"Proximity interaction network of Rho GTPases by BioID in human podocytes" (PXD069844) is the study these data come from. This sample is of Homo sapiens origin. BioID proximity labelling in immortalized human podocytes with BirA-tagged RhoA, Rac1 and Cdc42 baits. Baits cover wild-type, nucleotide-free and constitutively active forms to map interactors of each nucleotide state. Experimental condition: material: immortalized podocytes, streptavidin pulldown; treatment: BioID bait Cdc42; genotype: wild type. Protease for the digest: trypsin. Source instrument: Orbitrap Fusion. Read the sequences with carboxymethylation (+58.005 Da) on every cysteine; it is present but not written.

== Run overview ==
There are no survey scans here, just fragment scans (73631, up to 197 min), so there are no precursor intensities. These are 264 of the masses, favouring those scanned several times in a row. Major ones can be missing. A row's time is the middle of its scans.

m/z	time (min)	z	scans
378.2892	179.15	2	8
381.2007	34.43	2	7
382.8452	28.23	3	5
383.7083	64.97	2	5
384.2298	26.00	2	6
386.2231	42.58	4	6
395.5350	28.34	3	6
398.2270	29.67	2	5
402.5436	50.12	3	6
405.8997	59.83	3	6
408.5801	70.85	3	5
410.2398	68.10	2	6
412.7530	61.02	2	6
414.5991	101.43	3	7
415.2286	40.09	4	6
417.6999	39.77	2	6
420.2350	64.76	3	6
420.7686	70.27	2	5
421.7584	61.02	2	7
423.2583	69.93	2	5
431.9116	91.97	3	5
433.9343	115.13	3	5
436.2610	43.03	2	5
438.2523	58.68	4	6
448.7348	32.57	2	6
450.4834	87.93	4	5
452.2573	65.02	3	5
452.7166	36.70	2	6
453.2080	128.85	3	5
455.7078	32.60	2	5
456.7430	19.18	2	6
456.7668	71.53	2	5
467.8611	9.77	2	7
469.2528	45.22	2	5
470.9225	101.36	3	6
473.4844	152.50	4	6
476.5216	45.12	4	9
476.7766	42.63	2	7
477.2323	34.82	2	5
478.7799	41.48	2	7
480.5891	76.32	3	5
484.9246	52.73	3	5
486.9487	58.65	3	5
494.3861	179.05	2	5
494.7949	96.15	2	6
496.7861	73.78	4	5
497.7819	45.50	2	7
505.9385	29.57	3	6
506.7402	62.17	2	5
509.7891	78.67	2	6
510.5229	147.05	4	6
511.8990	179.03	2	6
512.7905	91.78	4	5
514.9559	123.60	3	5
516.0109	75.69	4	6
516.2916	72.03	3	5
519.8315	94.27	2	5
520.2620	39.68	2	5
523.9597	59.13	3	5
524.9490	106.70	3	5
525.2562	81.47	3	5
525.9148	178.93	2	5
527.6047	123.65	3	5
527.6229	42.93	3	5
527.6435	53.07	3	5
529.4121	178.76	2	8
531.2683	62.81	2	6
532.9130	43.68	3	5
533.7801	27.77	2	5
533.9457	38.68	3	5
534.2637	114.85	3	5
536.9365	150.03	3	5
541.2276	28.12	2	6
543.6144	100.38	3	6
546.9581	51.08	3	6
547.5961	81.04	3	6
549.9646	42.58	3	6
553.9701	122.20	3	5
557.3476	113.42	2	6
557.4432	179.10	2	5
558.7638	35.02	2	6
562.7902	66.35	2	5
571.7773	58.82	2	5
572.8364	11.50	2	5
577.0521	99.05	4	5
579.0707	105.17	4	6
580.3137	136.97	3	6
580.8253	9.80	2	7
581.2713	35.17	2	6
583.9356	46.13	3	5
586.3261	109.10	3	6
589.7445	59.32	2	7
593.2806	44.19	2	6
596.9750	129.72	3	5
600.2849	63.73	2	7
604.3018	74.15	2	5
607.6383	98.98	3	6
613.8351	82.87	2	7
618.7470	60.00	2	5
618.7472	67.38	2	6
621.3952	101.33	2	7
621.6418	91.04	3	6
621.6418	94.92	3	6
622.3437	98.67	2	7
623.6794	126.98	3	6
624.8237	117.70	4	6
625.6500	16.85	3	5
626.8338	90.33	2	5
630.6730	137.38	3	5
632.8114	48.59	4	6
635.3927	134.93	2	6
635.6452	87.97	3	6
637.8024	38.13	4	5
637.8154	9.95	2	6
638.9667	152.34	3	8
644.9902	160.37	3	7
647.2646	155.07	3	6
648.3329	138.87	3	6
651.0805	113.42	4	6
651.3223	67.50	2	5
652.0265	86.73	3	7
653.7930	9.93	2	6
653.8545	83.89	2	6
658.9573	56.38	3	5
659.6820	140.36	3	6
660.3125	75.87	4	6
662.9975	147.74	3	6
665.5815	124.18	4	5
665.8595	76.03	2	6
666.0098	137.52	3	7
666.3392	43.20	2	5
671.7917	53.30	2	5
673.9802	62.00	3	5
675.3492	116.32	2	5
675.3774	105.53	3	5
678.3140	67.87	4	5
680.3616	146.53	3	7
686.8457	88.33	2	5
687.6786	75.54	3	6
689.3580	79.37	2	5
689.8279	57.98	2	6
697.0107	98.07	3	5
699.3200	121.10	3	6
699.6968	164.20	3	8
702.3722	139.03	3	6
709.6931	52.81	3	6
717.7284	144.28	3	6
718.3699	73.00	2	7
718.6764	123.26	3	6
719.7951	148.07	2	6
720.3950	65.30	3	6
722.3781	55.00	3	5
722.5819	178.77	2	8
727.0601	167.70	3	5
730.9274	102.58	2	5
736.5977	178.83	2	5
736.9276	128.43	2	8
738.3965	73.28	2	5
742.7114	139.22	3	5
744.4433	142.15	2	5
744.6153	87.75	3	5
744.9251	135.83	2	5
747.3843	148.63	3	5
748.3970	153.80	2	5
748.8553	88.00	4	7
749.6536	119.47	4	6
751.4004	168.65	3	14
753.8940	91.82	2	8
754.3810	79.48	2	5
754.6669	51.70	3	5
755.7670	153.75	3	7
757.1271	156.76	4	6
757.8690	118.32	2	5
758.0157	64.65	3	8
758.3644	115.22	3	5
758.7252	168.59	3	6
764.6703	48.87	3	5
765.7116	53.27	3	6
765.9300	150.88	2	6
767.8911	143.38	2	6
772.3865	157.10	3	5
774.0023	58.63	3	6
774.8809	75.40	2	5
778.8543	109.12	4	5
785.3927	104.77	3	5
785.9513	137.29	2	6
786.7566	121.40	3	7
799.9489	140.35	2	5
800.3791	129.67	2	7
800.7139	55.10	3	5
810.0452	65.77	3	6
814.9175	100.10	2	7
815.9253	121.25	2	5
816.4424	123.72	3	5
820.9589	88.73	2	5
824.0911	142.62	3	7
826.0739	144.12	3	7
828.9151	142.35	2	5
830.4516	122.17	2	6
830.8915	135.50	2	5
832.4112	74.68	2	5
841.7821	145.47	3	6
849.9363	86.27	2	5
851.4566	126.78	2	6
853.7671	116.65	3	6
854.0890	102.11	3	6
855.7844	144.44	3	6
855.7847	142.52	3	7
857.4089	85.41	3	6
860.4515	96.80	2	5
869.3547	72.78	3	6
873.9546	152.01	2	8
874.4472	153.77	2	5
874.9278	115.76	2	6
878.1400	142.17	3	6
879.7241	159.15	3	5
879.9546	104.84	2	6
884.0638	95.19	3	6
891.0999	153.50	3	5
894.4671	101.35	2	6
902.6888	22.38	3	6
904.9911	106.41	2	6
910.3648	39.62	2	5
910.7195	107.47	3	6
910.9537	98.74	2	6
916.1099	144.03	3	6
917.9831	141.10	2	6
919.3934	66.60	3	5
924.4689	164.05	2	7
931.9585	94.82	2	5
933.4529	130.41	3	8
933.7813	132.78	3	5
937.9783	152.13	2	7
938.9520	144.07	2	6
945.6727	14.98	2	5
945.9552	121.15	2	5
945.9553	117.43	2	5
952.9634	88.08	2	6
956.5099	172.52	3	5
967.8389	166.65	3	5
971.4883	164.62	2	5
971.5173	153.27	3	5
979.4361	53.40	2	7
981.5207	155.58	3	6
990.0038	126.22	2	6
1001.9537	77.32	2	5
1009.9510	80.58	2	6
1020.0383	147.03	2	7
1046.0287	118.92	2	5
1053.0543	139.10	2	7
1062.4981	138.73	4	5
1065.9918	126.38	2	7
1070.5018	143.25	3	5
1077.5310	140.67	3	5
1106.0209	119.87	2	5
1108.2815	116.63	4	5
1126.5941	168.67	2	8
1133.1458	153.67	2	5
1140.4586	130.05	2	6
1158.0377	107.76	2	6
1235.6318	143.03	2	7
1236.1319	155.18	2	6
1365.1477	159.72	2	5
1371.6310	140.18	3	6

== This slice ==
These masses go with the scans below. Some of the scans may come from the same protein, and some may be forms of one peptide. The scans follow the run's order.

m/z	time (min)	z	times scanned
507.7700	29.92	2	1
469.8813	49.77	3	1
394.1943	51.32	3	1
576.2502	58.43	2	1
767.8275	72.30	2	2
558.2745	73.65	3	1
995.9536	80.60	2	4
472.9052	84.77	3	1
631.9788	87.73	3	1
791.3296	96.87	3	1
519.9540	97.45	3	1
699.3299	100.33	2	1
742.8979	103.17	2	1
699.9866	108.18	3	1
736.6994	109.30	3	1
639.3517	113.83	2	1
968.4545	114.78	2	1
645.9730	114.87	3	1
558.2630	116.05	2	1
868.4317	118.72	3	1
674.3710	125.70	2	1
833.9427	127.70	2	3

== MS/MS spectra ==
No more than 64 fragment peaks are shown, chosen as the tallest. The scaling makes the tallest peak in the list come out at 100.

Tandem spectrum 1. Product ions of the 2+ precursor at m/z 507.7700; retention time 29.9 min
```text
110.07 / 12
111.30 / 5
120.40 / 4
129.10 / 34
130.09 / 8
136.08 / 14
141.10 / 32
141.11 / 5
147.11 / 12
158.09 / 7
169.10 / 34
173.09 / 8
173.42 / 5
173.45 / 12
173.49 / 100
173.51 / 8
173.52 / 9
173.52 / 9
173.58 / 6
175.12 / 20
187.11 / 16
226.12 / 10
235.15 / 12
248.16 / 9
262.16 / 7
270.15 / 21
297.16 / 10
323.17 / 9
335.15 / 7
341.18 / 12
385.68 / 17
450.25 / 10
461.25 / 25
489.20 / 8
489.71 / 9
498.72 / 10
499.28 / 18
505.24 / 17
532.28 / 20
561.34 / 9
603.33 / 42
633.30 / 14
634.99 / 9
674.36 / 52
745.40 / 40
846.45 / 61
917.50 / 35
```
Putative IDs:
1. PATAAAAAAGSR (confidence 99%)
Marked peaks: 846.45 is y10, 674.36 is y8, 603.33 is y7, 745.40 is y9, 169.10 is b2, 141.10 is a2, 461.25 is y5, 270.15 is b3, 532.28 is y6, 175.12 is y1, 341.18 is b4, 323.17 is b4-H2O, 173.09 is AT internal, 158.09 is y1-NH3

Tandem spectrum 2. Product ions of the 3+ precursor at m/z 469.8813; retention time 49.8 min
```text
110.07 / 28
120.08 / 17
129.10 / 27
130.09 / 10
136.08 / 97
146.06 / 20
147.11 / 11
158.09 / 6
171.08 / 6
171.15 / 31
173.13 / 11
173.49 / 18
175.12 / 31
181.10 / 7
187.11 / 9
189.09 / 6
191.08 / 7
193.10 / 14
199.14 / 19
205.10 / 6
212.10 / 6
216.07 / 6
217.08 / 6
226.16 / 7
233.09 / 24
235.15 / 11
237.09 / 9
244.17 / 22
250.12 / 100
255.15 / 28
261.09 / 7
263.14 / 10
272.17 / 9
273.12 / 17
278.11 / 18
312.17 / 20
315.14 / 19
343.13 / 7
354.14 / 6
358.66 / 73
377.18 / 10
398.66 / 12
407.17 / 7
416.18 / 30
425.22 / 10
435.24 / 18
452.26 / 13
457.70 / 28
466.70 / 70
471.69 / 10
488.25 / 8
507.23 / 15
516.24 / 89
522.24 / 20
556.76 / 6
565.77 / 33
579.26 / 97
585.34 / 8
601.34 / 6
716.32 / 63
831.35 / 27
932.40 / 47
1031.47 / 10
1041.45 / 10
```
Putative IDs:
1. NYVVTDHGSCVR (confidence 99%)
Marked peaks: 250.12 is a2, 579.26 is y5, 136.08 is Y immonium, 516.24 is y9++, 358.66 is y6++, 466.70 is y8++, 716.32 is y6, 932.40 is y8, 565.77 is y10++, 175.12 is y1, 171.15 is VV-CO internal, 416.18 is y7++, 110.07 is H immonium, 457.70 is y8-H2O++, 831.35 is y7, 522.24 is y4, 199.14 is VV internal, 278.11 is b2, 507.23 is y9-H2O++, 235.15 is YV-CO internal, 377.18 is b3, 1031.47 is y9, 263.14 is YV internal, 407.17 is y7-H2O++, 261.09 is b2-NH3, 556.76 is y10-H2O++, 354.14 is TDH internal, 158.09 is y1-NH3, 189.09 is TD-CO internal, 217.08 is TD internal

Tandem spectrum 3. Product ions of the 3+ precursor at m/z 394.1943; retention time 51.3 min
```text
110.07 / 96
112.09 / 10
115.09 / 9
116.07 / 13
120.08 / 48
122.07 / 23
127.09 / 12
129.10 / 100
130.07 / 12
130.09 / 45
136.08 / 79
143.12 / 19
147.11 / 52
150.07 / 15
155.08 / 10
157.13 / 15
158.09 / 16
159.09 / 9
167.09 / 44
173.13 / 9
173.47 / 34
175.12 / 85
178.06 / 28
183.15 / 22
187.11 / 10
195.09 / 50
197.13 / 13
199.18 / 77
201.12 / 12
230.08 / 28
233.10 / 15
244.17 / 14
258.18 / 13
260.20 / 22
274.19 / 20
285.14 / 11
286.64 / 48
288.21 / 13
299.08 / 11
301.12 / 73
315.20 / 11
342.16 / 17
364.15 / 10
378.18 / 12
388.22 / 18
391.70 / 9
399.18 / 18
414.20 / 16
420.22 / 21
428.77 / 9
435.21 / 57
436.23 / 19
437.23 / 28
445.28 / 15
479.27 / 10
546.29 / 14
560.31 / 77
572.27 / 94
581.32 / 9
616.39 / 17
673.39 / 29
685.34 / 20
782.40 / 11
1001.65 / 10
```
Putative IDs:
1. GHFGPIHCVR (confidence 99%)
Marked peaks: 110.07 is H immonium, 572.27 is y4, 175.12 is y1, 435.21 is y3, 195.09 is b2, 120.08 is F immonium, 286.64 is y4++, 167.09 is a2, 420.22 is y7++, 685.34 is y5, 274.19 is y2, 399.18 is b4, 342.16 is b3, 158.09 is y1-NH3, 782.40 is y6, 112.09 is R-NH3 immonium, 391.70 is y6++

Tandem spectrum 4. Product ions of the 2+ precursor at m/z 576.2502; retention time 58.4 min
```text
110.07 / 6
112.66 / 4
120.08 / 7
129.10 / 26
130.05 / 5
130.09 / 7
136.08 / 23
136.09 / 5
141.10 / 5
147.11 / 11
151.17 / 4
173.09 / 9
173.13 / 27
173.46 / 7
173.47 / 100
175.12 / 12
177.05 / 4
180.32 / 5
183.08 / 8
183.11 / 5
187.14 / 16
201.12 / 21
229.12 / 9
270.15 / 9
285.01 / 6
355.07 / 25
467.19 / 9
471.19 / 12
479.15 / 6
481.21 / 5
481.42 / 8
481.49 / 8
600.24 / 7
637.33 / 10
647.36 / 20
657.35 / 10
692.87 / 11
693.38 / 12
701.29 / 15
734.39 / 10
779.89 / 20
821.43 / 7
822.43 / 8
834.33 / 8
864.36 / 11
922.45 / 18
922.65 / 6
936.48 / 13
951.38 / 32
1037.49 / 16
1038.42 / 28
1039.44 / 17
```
Putative IDs:
1. LSSYTECYK (confidence 99%)
Marked peaks: 951.38 is y7, 1038.42 is y8, 173.13 is a2, 129.10 is y1-H2O, 136.08 is Y immonium, 201.12 is b2, 701.29 is y5, 471.19 is y3, 147.11 is y1, 864.36 is y6, 270.15 is b3-H2O, 467.19 is y7-H2O++, 600.24 is y4, 130.09 is y1-NH3, 183.11 is b2-H2O

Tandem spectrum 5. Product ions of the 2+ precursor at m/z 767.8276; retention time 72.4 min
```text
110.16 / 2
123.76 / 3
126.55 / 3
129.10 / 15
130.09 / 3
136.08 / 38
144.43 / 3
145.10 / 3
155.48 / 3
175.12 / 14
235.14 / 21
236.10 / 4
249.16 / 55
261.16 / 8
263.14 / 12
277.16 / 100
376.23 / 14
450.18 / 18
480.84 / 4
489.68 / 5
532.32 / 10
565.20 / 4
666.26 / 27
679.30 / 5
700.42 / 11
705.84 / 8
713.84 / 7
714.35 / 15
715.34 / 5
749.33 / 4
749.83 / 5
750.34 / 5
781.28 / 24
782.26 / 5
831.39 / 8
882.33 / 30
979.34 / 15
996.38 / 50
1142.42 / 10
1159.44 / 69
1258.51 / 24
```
Putative IDs:
1. LYVYNTDTDNCR (confidence 99%)
Marked peaks: 277.16 is b2, 1159.44 is y9, 249.16 is a2, 996.38 is y8, 136.08 is Y immonium, 882.33 is y7, 666.26 is y5, 781.28 is y6, 1258.51 is y10, 235.14 is YV-CO internal, 450.18 is y3, 979.34 is y8-NH3, 175.12 is y1, 376.23 is b3, 263.14 is YV internal, 1142.42 is y9-NH3, 489.68 is y8-H2O++, 565.20 is y4

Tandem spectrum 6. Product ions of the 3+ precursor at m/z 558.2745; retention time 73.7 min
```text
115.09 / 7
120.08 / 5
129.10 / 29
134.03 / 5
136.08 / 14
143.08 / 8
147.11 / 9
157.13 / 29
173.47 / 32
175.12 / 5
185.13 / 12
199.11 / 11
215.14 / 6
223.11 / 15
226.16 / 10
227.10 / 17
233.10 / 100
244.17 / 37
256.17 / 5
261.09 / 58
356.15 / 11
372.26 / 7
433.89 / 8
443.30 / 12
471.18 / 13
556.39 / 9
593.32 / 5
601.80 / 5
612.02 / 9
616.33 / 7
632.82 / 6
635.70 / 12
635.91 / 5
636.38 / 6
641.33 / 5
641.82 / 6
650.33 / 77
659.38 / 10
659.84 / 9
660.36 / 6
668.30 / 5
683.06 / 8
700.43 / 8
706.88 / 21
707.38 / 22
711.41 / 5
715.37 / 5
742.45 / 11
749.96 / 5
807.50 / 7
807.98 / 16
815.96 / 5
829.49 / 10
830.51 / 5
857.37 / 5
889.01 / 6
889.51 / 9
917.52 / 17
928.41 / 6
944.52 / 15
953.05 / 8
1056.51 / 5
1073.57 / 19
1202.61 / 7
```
Putative IDs:
1. CVLPEEDSGELAKPK (confidence 99%)
Marked peaks: 233.10 is a2, 650.33 is y12++, 261.09 is b2, 244.17 is y2, 157.13 is LA-CO internal, 129.10 is y1-H2O, 707.38 is y13++ 13C, 706.88 is y13++, 1073.57 is y10, 227.10 is PE internal, 944.52 is y9, 471.18 is PEED internal, 185.13 is LA internal, 443.30 is y4, 199.11 is PE-CO internal, 356.15 is PEE internal, 742.45 is y7, 829.49 is y8, 226.16 is y2-H2O, 147.11 is y1, 556.39 is y5, 433.89 is y12+++, 1202.61 is y11, 372.26 is y3, 641.82 is y12-NH3++, 134.03 is a1, 1056.51 is y10-NH3, 641.33 is y12-H2O++, 601.80 is y11++

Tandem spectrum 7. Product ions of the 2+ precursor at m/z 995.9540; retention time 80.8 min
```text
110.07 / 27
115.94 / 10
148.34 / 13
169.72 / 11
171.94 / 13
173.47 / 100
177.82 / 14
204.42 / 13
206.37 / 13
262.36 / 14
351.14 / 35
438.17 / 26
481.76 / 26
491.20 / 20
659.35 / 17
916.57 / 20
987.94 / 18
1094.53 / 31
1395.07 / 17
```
Putative IDs: none found

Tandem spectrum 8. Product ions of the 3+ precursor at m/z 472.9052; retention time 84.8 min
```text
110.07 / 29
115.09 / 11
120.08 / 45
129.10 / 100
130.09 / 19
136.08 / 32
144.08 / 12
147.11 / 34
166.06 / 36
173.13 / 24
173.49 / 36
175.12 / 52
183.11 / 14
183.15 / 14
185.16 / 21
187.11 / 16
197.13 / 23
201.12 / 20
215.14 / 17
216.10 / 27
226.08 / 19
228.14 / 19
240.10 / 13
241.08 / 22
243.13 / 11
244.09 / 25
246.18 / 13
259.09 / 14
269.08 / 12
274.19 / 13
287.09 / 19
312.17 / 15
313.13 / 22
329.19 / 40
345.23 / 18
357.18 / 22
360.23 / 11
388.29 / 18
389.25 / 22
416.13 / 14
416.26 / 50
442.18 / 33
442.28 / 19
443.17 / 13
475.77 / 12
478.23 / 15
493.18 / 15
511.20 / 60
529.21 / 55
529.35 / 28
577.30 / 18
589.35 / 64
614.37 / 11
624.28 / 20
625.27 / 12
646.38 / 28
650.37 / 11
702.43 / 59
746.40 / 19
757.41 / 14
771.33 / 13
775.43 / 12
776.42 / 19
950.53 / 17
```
Putative IDs:
1. [Formyl]-HFESLEEELKK (confidence 90%)
Marked peaks: 129.10 is y1-H2O, 511.20 is b4-H2O, 529.21 is b4, 120.08 is F immonium, 166.06 is b1, 147.11 is y1, 442.18 is b3, 110.07 is H immonium, 646.38 is y5, 313.13 is b2, 624.28 is b5-H2O, 130.09 is y1-NH3, 388.29 is y3, 757.41 is y6-H2O, 771.33 is b6, 775.43 is y6

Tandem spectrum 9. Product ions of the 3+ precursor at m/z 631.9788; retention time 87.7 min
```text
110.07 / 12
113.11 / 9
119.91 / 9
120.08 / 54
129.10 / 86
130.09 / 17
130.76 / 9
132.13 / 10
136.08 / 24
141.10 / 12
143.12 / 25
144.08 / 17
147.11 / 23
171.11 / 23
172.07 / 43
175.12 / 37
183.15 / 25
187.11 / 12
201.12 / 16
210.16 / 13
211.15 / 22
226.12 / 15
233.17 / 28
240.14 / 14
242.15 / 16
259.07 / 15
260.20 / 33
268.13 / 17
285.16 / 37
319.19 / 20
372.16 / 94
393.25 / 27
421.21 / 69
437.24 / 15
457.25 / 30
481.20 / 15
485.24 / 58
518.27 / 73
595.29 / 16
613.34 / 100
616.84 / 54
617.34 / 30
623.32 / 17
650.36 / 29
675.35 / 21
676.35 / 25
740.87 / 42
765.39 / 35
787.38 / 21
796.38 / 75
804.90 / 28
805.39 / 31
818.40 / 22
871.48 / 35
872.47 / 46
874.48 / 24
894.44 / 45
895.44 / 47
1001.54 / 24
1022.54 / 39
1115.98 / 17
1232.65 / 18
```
Putative IDs:
1. NGLQSCPIKEDSFLQR as its M+1 isotope (confidence 99%)
Marked peaks: 372.16 is CPI internal, 796.38 is y13-NH3++, 120.08 is F immonium, 616.84 is y10++, 895.44 is y7 13C, 894.44 is y7, 172.07 is b2, 740.87 is y12++, 1022.54 is y8, 285.16 is b3, 175.12 is y1, 765.39 is y6, 805.39 is y13++ 13C, 650.36 is y5, 804.90 is y13++, 787.38 is b14-NH3++, 1232.65 is y10, 268.13 is b3-NH3, 144.08 is a2

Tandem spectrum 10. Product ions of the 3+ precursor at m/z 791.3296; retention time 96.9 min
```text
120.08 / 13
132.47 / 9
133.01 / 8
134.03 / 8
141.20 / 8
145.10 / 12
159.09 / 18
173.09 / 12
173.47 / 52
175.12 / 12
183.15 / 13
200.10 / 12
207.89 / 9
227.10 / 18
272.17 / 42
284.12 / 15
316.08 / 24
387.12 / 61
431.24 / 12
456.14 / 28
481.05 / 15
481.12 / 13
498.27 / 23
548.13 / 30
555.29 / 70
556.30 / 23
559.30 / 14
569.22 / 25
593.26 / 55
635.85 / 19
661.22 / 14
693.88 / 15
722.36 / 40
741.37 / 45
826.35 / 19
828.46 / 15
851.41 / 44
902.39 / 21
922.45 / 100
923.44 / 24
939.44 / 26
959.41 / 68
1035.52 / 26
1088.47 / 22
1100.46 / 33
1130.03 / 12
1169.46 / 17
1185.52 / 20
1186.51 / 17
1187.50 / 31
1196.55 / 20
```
Putative IDs:
1. ATGQVCHALCSPEGCWGPEPR (confidence 99%)
Marked peaks: 555.29 is y5, 959.41 is y8, 593.26 is y10++, 741.37 is y6, 272.17 is y2, 1100.46 is b10, 1187.50 is b11, 939.44 is b9, 498.27 is y4, 1088.47 is y9, 902.39 is y7, 1185.52 is y10, 826.35 is b8, 159.09 is W immonium, 227.10 is PE internal, 1169.46 is b11-H2O, 284.12 is PEG internal, 175.12 is y1, 173.09 is b2, 145.10 is a2

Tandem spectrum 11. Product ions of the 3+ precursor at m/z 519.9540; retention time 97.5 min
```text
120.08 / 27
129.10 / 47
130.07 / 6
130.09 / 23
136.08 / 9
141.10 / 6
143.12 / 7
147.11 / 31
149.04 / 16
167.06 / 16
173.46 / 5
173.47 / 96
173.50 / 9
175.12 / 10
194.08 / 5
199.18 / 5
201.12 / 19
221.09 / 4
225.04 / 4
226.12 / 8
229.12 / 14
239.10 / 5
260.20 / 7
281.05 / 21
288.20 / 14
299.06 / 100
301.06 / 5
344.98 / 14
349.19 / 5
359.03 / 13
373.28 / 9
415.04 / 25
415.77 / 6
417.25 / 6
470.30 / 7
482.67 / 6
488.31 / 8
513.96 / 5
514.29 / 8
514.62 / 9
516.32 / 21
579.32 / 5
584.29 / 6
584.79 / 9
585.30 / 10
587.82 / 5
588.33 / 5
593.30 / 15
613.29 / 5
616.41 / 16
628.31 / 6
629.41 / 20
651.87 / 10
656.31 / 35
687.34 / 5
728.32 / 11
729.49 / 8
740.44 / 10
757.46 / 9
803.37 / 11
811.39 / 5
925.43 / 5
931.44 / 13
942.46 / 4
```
Putative IDs:
1. [Formyl]-LNKDNDTLKDLLK (confidence 85%)
Marked peaks: 129.10 is y1-H2O, 147.11 is y1, 130.09 is y1-NH3, 616.41 is y5, 593.30 is b10++, 728.32 is b6, 585.30 is a5, 651.87 is y11++, 514.62 is precursor-NH3+++ 13C, 373.28 is y3, 584.79 is b10-NH3++, 488.31 is y4, 729.49 is y6, 514.29 is precursor-NH3+++, 470.30 is y4-H2O, 260.20 is y2, 415.77 is y7++, 584.29 is b10-H2O++, 925.43 is b8-NH3, 588.33 is y10++ 13C, 587.82 is y10++, 613.29 is b5, 513.96 is precursor-H2O+++, 579.32 is y10-NH3++, 942.46 is b8

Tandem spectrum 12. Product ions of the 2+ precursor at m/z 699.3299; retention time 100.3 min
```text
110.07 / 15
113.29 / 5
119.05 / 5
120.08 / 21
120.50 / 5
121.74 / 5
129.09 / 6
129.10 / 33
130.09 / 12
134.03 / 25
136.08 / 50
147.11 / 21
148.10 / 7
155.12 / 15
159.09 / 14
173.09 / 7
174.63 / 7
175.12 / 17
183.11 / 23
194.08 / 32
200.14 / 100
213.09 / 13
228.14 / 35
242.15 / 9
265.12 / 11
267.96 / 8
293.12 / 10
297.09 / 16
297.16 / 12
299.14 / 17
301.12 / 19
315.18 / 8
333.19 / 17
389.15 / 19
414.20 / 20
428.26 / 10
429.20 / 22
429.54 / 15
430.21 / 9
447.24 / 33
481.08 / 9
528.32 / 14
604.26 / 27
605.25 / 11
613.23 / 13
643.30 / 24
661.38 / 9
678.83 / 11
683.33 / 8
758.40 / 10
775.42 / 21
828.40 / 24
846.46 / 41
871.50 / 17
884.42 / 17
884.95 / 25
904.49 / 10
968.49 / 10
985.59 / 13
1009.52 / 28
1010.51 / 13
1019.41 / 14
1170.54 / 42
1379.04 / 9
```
Putative IDs:
1. NLCYANTINWK (confidence 99%)
Marked peaks: 200.14 is a2, 136.08 is Y immonium, 1170.54 is y9, 846.46 is y7, 228.14 is b2, 447.24 is y3, 129.10 is y1-H2O, 1009.52 is y8, 147.11 is y1, 775.42 is y6, 389.15 is b3, 333.19 is y2, 159.09 is W immonium, 130.09 is y1-NH3, 605.25 is b5-H2O, 430.21 is y3-NH3, 661.38 is y5

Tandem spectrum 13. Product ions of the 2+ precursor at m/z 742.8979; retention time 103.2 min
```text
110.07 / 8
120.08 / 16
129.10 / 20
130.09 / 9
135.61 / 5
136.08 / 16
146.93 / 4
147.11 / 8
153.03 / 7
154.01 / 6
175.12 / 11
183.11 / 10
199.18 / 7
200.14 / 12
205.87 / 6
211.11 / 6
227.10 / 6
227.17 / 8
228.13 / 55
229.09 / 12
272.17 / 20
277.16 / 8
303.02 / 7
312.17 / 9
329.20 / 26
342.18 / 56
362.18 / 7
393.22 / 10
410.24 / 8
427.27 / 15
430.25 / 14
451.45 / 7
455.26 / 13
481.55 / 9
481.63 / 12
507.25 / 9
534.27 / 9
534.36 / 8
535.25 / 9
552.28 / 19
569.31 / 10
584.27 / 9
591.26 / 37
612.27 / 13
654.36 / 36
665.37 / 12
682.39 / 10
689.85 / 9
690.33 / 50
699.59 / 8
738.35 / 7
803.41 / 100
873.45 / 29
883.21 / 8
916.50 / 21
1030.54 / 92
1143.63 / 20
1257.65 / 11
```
Putative IDs:
1. INNINILVCTPGR (confidence 99%)
Marked peaks: 803.41 is y7, 1030.54 is y9, 342.18 is b3, 228.13 is b2, 690.33 is y6, 591.26 is y5, 329.20 is y3, 916.50 is y8, 1143.63 is y10, 552.28 is b5-NH3, 427.27 is a4, 430.25 is y4, 455.26 is b4, 665.37 is b6-NH3, 229.09 is NN internal, 200.14 is a2, 175.12 is y1, 682.39 is b6, 569.31 is b5, 312.17 is y3-NH3, 227.17 is IL internal, 199.18 is IL-CO internal, 211.11 is b2-NH3

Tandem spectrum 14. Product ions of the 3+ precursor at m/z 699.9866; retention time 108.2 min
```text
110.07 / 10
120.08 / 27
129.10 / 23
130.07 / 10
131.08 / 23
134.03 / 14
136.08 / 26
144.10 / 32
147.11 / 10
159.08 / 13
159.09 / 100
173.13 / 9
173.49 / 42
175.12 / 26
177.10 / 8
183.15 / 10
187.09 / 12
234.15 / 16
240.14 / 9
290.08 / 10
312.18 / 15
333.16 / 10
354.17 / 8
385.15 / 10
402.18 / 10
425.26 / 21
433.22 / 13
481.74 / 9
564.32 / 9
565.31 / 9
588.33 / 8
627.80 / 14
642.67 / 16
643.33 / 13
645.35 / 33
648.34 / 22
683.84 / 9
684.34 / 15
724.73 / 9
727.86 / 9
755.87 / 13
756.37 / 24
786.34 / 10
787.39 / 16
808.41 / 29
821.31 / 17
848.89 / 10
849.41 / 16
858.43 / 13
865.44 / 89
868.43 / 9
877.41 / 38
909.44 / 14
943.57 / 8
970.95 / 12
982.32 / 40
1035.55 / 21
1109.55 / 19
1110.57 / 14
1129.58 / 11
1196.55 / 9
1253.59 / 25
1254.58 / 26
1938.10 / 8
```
Putative IDs:
1. SAWGGEGSLGCGIGYGYLHR (confidence 99%)
Marked peaks: 159.09 is W immonium, 865.44 is y7, 877.41 is y17++, 645.35 is y5, 808.41 is y6, 175.12 is y1, 1254.58 is y11 13C, 136.08 is Y immonium, 1253.59 is y11, 131.08 is a2, 425.26 is y3, 1035.55 is y9, 312.18 is y2, 159.08 is b2, 755.87 is y14++, 433.22 is y7++, 110.07 is H immonium, 848.89 is y16++, 402.18 is b4, 1196.55 is y10, 683.84 is y12++, 588.33 is y4

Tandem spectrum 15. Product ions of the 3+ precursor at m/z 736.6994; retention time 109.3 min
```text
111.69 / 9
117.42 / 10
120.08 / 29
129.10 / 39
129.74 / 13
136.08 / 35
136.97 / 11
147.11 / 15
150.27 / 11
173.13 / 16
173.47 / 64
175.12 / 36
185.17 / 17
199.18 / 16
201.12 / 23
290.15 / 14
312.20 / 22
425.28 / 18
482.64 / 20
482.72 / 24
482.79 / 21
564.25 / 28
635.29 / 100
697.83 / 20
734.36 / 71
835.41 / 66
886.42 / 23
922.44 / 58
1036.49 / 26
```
Putative IDs:
1. TPLLSSLSATSNNSTVACIDR (confidence 99%)
Marked peaks: 635.29 is y5, 734.36 is y6, 835.41 is y7, 922.44 is y8, 175.12 is y1, 564.25 is y4, 1036.49 is y9, 201.12 is LS internal, 312.20 is b3, 425.28 is b4, 173.13 is LS-CO internal, 290.15 is y2

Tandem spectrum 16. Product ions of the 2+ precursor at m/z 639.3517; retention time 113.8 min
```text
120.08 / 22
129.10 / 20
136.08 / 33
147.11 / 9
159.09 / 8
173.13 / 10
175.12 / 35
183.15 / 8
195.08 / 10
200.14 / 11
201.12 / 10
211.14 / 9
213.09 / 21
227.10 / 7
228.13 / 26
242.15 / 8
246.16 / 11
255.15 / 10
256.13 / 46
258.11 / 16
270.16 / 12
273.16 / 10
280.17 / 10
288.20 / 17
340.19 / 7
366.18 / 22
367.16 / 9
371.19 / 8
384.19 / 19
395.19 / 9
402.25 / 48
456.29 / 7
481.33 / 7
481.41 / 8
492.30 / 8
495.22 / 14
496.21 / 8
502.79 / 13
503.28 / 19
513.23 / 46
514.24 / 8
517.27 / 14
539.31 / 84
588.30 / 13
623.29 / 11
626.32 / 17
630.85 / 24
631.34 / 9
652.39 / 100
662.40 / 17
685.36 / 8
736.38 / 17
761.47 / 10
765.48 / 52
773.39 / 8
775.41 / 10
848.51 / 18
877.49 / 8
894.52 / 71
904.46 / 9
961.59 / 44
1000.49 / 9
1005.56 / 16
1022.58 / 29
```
Putative IDs:
1. [Formyl]-NLQEILHGAVR (confidence 65%)
Marked peaks: 652.39 is y6, 539.31 is y5, 894.52 is y8, 765.48 is y7, 402.25 is y4, 256.13 is b2, 513.23 is b4, 175.12 is y1, 1022.58 is y9, 228.13 is a2, 630.85 is precursor-NH3++, 366.18 is b3-H2O, 503.28 is y9-NH3++, 384.19 is b3, 626.32 is b5, 258.11 is QE internal, 1005.56 is y9-NH3, 495.22 is b4-H2O, 502.79 is y9-H2O++, 270.16 is y5++, 367.16 is b3-NH3, 242.15 is LQ internal, 371.19 is LQE internal, 496.21 is b4-NH3, 877.49 is y8-NH3

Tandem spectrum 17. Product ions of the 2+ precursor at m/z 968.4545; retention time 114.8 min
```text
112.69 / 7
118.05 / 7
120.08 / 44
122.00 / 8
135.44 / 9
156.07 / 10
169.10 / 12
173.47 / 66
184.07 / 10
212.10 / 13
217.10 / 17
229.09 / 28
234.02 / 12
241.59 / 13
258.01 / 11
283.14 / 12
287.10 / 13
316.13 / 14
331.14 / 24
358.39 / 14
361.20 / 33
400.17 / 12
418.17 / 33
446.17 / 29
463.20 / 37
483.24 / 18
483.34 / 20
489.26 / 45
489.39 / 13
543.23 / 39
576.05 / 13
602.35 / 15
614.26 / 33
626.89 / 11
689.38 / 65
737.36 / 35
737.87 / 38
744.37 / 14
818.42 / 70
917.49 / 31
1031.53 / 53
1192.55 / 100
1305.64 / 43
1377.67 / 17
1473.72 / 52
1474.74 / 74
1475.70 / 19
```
Putative IDs:
1. FSNNPALCNVESIQWR (confidence 99%)
Marked peaks: 1192.55 is y9, 818.42 is y6, 689.38 is y5, 1031.53 is y8, 1473.72 is y12, 489.26 is y3, 120.08 is F immonium, 1305.64 is y10, 543.23 is b5-NH3, 463.20 is b4, 737.36 is y12++, 361.20 is y2, 614.26 is b6-NH3, 917.49 is y7, 446.17 is b4-NH3, 229.09 is NN internal, 331.14 is b3-H2O, 217.10 is b2-H2O, 602.35 is y4, 316.13 is SNN internal, 744.37 is b7, 212.10 is NP internal, 283.14 is NPA internal, 169.10 is PA internal

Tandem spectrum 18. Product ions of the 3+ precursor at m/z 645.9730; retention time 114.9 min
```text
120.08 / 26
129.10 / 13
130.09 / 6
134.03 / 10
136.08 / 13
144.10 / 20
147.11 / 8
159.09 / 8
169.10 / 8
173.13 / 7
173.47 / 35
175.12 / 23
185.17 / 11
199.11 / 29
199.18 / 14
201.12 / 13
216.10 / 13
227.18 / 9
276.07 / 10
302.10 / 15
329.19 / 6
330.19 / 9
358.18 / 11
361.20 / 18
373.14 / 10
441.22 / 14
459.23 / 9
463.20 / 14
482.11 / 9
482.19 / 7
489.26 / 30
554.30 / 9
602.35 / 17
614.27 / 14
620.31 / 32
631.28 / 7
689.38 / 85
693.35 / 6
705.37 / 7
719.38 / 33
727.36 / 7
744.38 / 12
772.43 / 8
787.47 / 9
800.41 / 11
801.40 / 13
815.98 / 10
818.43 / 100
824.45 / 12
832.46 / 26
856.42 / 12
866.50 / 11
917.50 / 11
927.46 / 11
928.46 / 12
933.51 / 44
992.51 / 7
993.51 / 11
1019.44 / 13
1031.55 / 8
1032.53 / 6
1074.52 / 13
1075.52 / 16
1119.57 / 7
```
The same neutral mass as scan 17, at another charge and at about the same time. The peaks in common include scan 17's b7, y2, y3, y4, y5, y6, y7 and y8.
Putative IDs:
1. FSNNPALCNVESIQWR (confidence 99%)
Marked peaks: 818.43 is y6, 689.38 is y5, 489.26 is y3, 120.08 is F immonium, 175.12 is y1, 361.20 is y2, 602.35 is y4, 614.27 is b6-NH3, 463.20 is b4, 801.40 is y6-NH3, 1019.44 is b9, 744.38 is b7, 800.41 is y6-H2O, 917.50 is y7, 159.09 is W immonium, 1031.55 is y8, 727.36 is b7-NH3, 329.19 is SIQ internal

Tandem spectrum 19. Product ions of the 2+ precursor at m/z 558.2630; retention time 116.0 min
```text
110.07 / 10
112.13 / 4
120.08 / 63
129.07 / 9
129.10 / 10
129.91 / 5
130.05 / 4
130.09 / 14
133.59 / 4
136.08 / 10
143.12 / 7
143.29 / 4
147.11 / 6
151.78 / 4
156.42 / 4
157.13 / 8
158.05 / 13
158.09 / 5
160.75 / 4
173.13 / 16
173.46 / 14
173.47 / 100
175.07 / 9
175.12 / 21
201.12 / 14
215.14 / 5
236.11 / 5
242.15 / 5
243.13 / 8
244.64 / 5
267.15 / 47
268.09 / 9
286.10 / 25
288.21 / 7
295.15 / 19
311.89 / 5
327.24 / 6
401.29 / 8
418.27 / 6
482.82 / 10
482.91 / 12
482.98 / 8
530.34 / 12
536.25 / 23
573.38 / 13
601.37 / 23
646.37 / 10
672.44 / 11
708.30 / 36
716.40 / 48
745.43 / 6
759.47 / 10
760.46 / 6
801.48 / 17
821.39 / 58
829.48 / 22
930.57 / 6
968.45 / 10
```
Putative IDs:
1. FFLGDLCSR (confidence 99%)
Marked peaks: 120.08 is F immonium, 821.39 is y7, 267.15 is a2, 708.30 is y6, 536.25 is y4, 175.12 is y1, 295.15 is b2, 968.45 is y8, 158.09 is y1-NH3

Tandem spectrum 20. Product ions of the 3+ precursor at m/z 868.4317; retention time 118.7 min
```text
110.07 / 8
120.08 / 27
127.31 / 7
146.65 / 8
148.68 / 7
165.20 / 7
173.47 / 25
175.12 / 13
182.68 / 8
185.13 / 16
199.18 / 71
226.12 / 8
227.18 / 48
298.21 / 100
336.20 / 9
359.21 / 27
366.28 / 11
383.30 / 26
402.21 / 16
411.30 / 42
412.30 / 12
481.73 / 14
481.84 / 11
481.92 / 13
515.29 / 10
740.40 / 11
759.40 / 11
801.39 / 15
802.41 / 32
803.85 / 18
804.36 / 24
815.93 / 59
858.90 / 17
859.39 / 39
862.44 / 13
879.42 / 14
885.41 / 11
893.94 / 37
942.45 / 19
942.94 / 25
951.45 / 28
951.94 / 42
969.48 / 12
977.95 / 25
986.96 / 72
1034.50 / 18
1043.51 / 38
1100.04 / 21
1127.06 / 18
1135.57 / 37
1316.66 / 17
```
Putative IDs: no confident match

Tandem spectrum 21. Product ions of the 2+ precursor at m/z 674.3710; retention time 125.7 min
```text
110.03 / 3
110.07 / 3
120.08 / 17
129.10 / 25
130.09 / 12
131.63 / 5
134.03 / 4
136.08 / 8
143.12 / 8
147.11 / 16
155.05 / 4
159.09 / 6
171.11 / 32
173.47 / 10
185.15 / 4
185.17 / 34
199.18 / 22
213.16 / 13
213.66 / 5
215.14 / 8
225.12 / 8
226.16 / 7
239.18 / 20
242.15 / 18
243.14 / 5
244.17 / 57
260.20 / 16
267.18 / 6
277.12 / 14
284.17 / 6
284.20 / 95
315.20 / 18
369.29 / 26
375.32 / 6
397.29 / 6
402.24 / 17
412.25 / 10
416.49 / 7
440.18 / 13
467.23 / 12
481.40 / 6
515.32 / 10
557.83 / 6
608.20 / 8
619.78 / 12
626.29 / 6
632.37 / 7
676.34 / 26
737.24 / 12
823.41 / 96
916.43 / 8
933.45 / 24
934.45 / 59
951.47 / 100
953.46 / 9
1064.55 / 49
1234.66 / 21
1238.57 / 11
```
Putative IDs:
1. IGLIQFCLSAPK (confidence 99%)
Marked peaks: 951.47 is y8, 823.41 is y7, 284.20 is b3, 934.45 is y8-NH3, 244.17 is y2, 1064.55 is y9, 171.11 is b2, 676.34 is y6, 369.29 is a4, 129.10 is y1-H2O, 933.45 is y8-H2O, 1234.66 is y11, 242.15 is IQ internal, 315.20 is y3, 120.08 is F immonium, 402.24 is y4, 147.11 is y1, 130.09 is y1-NH3, 467.23 is y8-H2O++, 412.25 is GLIQ internal, 515.32 is y5, 143.12 is a2, 226.16 is y2-H2O, 397.29 is b4

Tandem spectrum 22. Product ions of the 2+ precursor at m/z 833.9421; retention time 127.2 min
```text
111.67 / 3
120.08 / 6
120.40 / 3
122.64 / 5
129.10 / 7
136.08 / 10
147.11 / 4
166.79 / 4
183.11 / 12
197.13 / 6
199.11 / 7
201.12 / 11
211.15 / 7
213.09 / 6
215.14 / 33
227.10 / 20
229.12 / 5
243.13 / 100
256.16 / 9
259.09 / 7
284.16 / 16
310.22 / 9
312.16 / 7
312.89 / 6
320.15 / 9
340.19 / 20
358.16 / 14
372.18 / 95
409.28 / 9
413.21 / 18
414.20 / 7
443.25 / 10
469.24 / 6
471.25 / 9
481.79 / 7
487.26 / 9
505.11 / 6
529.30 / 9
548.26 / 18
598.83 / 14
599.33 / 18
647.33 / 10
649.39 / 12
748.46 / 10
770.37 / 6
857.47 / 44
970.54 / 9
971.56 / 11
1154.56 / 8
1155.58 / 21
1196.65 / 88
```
Putative IDs:
1. IEDLSQQVHKAAAEK (confidence 90%)
Marked peaks: 243.13 is b2, 1196.65 is y11, 215.14 is a2, 599.33 is y11++ 13C, 598.83 is y11++, 358.16 is b3, 443.25 is a4, 471.25 is b4, 129.10 is y1-H2O, 147.11 is y1

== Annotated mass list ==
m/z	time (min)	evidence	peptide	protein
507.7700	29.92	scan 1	PATAAAAAAGSR	DHX29
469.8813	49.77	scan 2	NYVVTDHGSCVR	EGFR
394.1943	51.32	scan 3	GHFGPIHCVR	STRAP
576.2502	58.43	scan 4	LSSYTECYK	MAP7D3
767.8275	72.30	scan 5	LYVYNTDTDNCR	GORASP2
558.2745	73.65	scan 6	CVLPEEDSGELAKPK	STRAP
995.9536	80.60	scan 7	unlabelled	-
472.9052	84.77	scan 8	[Formyl]-HFESLEEELKK	LUZP1
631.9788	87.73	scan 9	NGLQSCPIKEDSFLQR as its M+1 isotope	EGFR
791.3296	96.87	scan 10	ATGQVCHALCSPEGCWGPEPR	EGFR
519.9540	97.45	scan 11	[Formyl]-LNKDNDTLKDLLK	GORASP2
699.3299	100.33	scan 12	NLCYANTINWK	EGFR
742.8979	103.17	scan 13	INNINILVCTPGR	DDX10
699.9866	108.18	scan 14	SAWGGEGSLGCGIGYGYLHR	GORASP2
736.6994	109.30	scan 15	TPLLSSLSATSNNSTVACIDR	EGFR
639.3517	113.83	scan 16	[Formyl]-NLQEILHGAVR (uncertain)	EGFR, if the peptide is right
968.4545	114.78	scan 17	FSNNPALCNVESIQWR	EGFR
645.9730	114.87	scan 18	FSNNPALCNVESIQWR	EGFR
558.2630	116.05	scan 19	FFLGDLCSR	NSDHL
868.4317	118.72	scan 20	unlabelled	-
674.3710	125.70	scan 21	IGLIQFCLSAPK	CCT4
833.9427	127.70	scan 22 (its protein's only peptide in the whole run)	IEDLSQQVHKAAAEK	NACAD (rests on one peptide)

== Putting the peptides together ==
- Scans 2, 9, 10, 12, 15, 17 and 18: 6 peptides of Epidermal growth factor receptor (EGFR, P00533). These scans cover residues 150-165, 298-309, 468-478, 501-521 and 1032-1068 of its 1210 residues. Scan 16 may belong here too.
- Scans 3 and 6: 2 peptides of Serine-threonine kinase receptor-associated protein (STRAP, Q9Y3F4). These scans cover residues 263-272 and 305-319 of its 350 residues.
- Scans 5, 11 and 14: 3 peptides of Golgi reassembly-stacking protein 2 (GORASP2, Q9H8Y8). These scans cover residues 48-60, 163-174 and 182-201 of its 452 residues.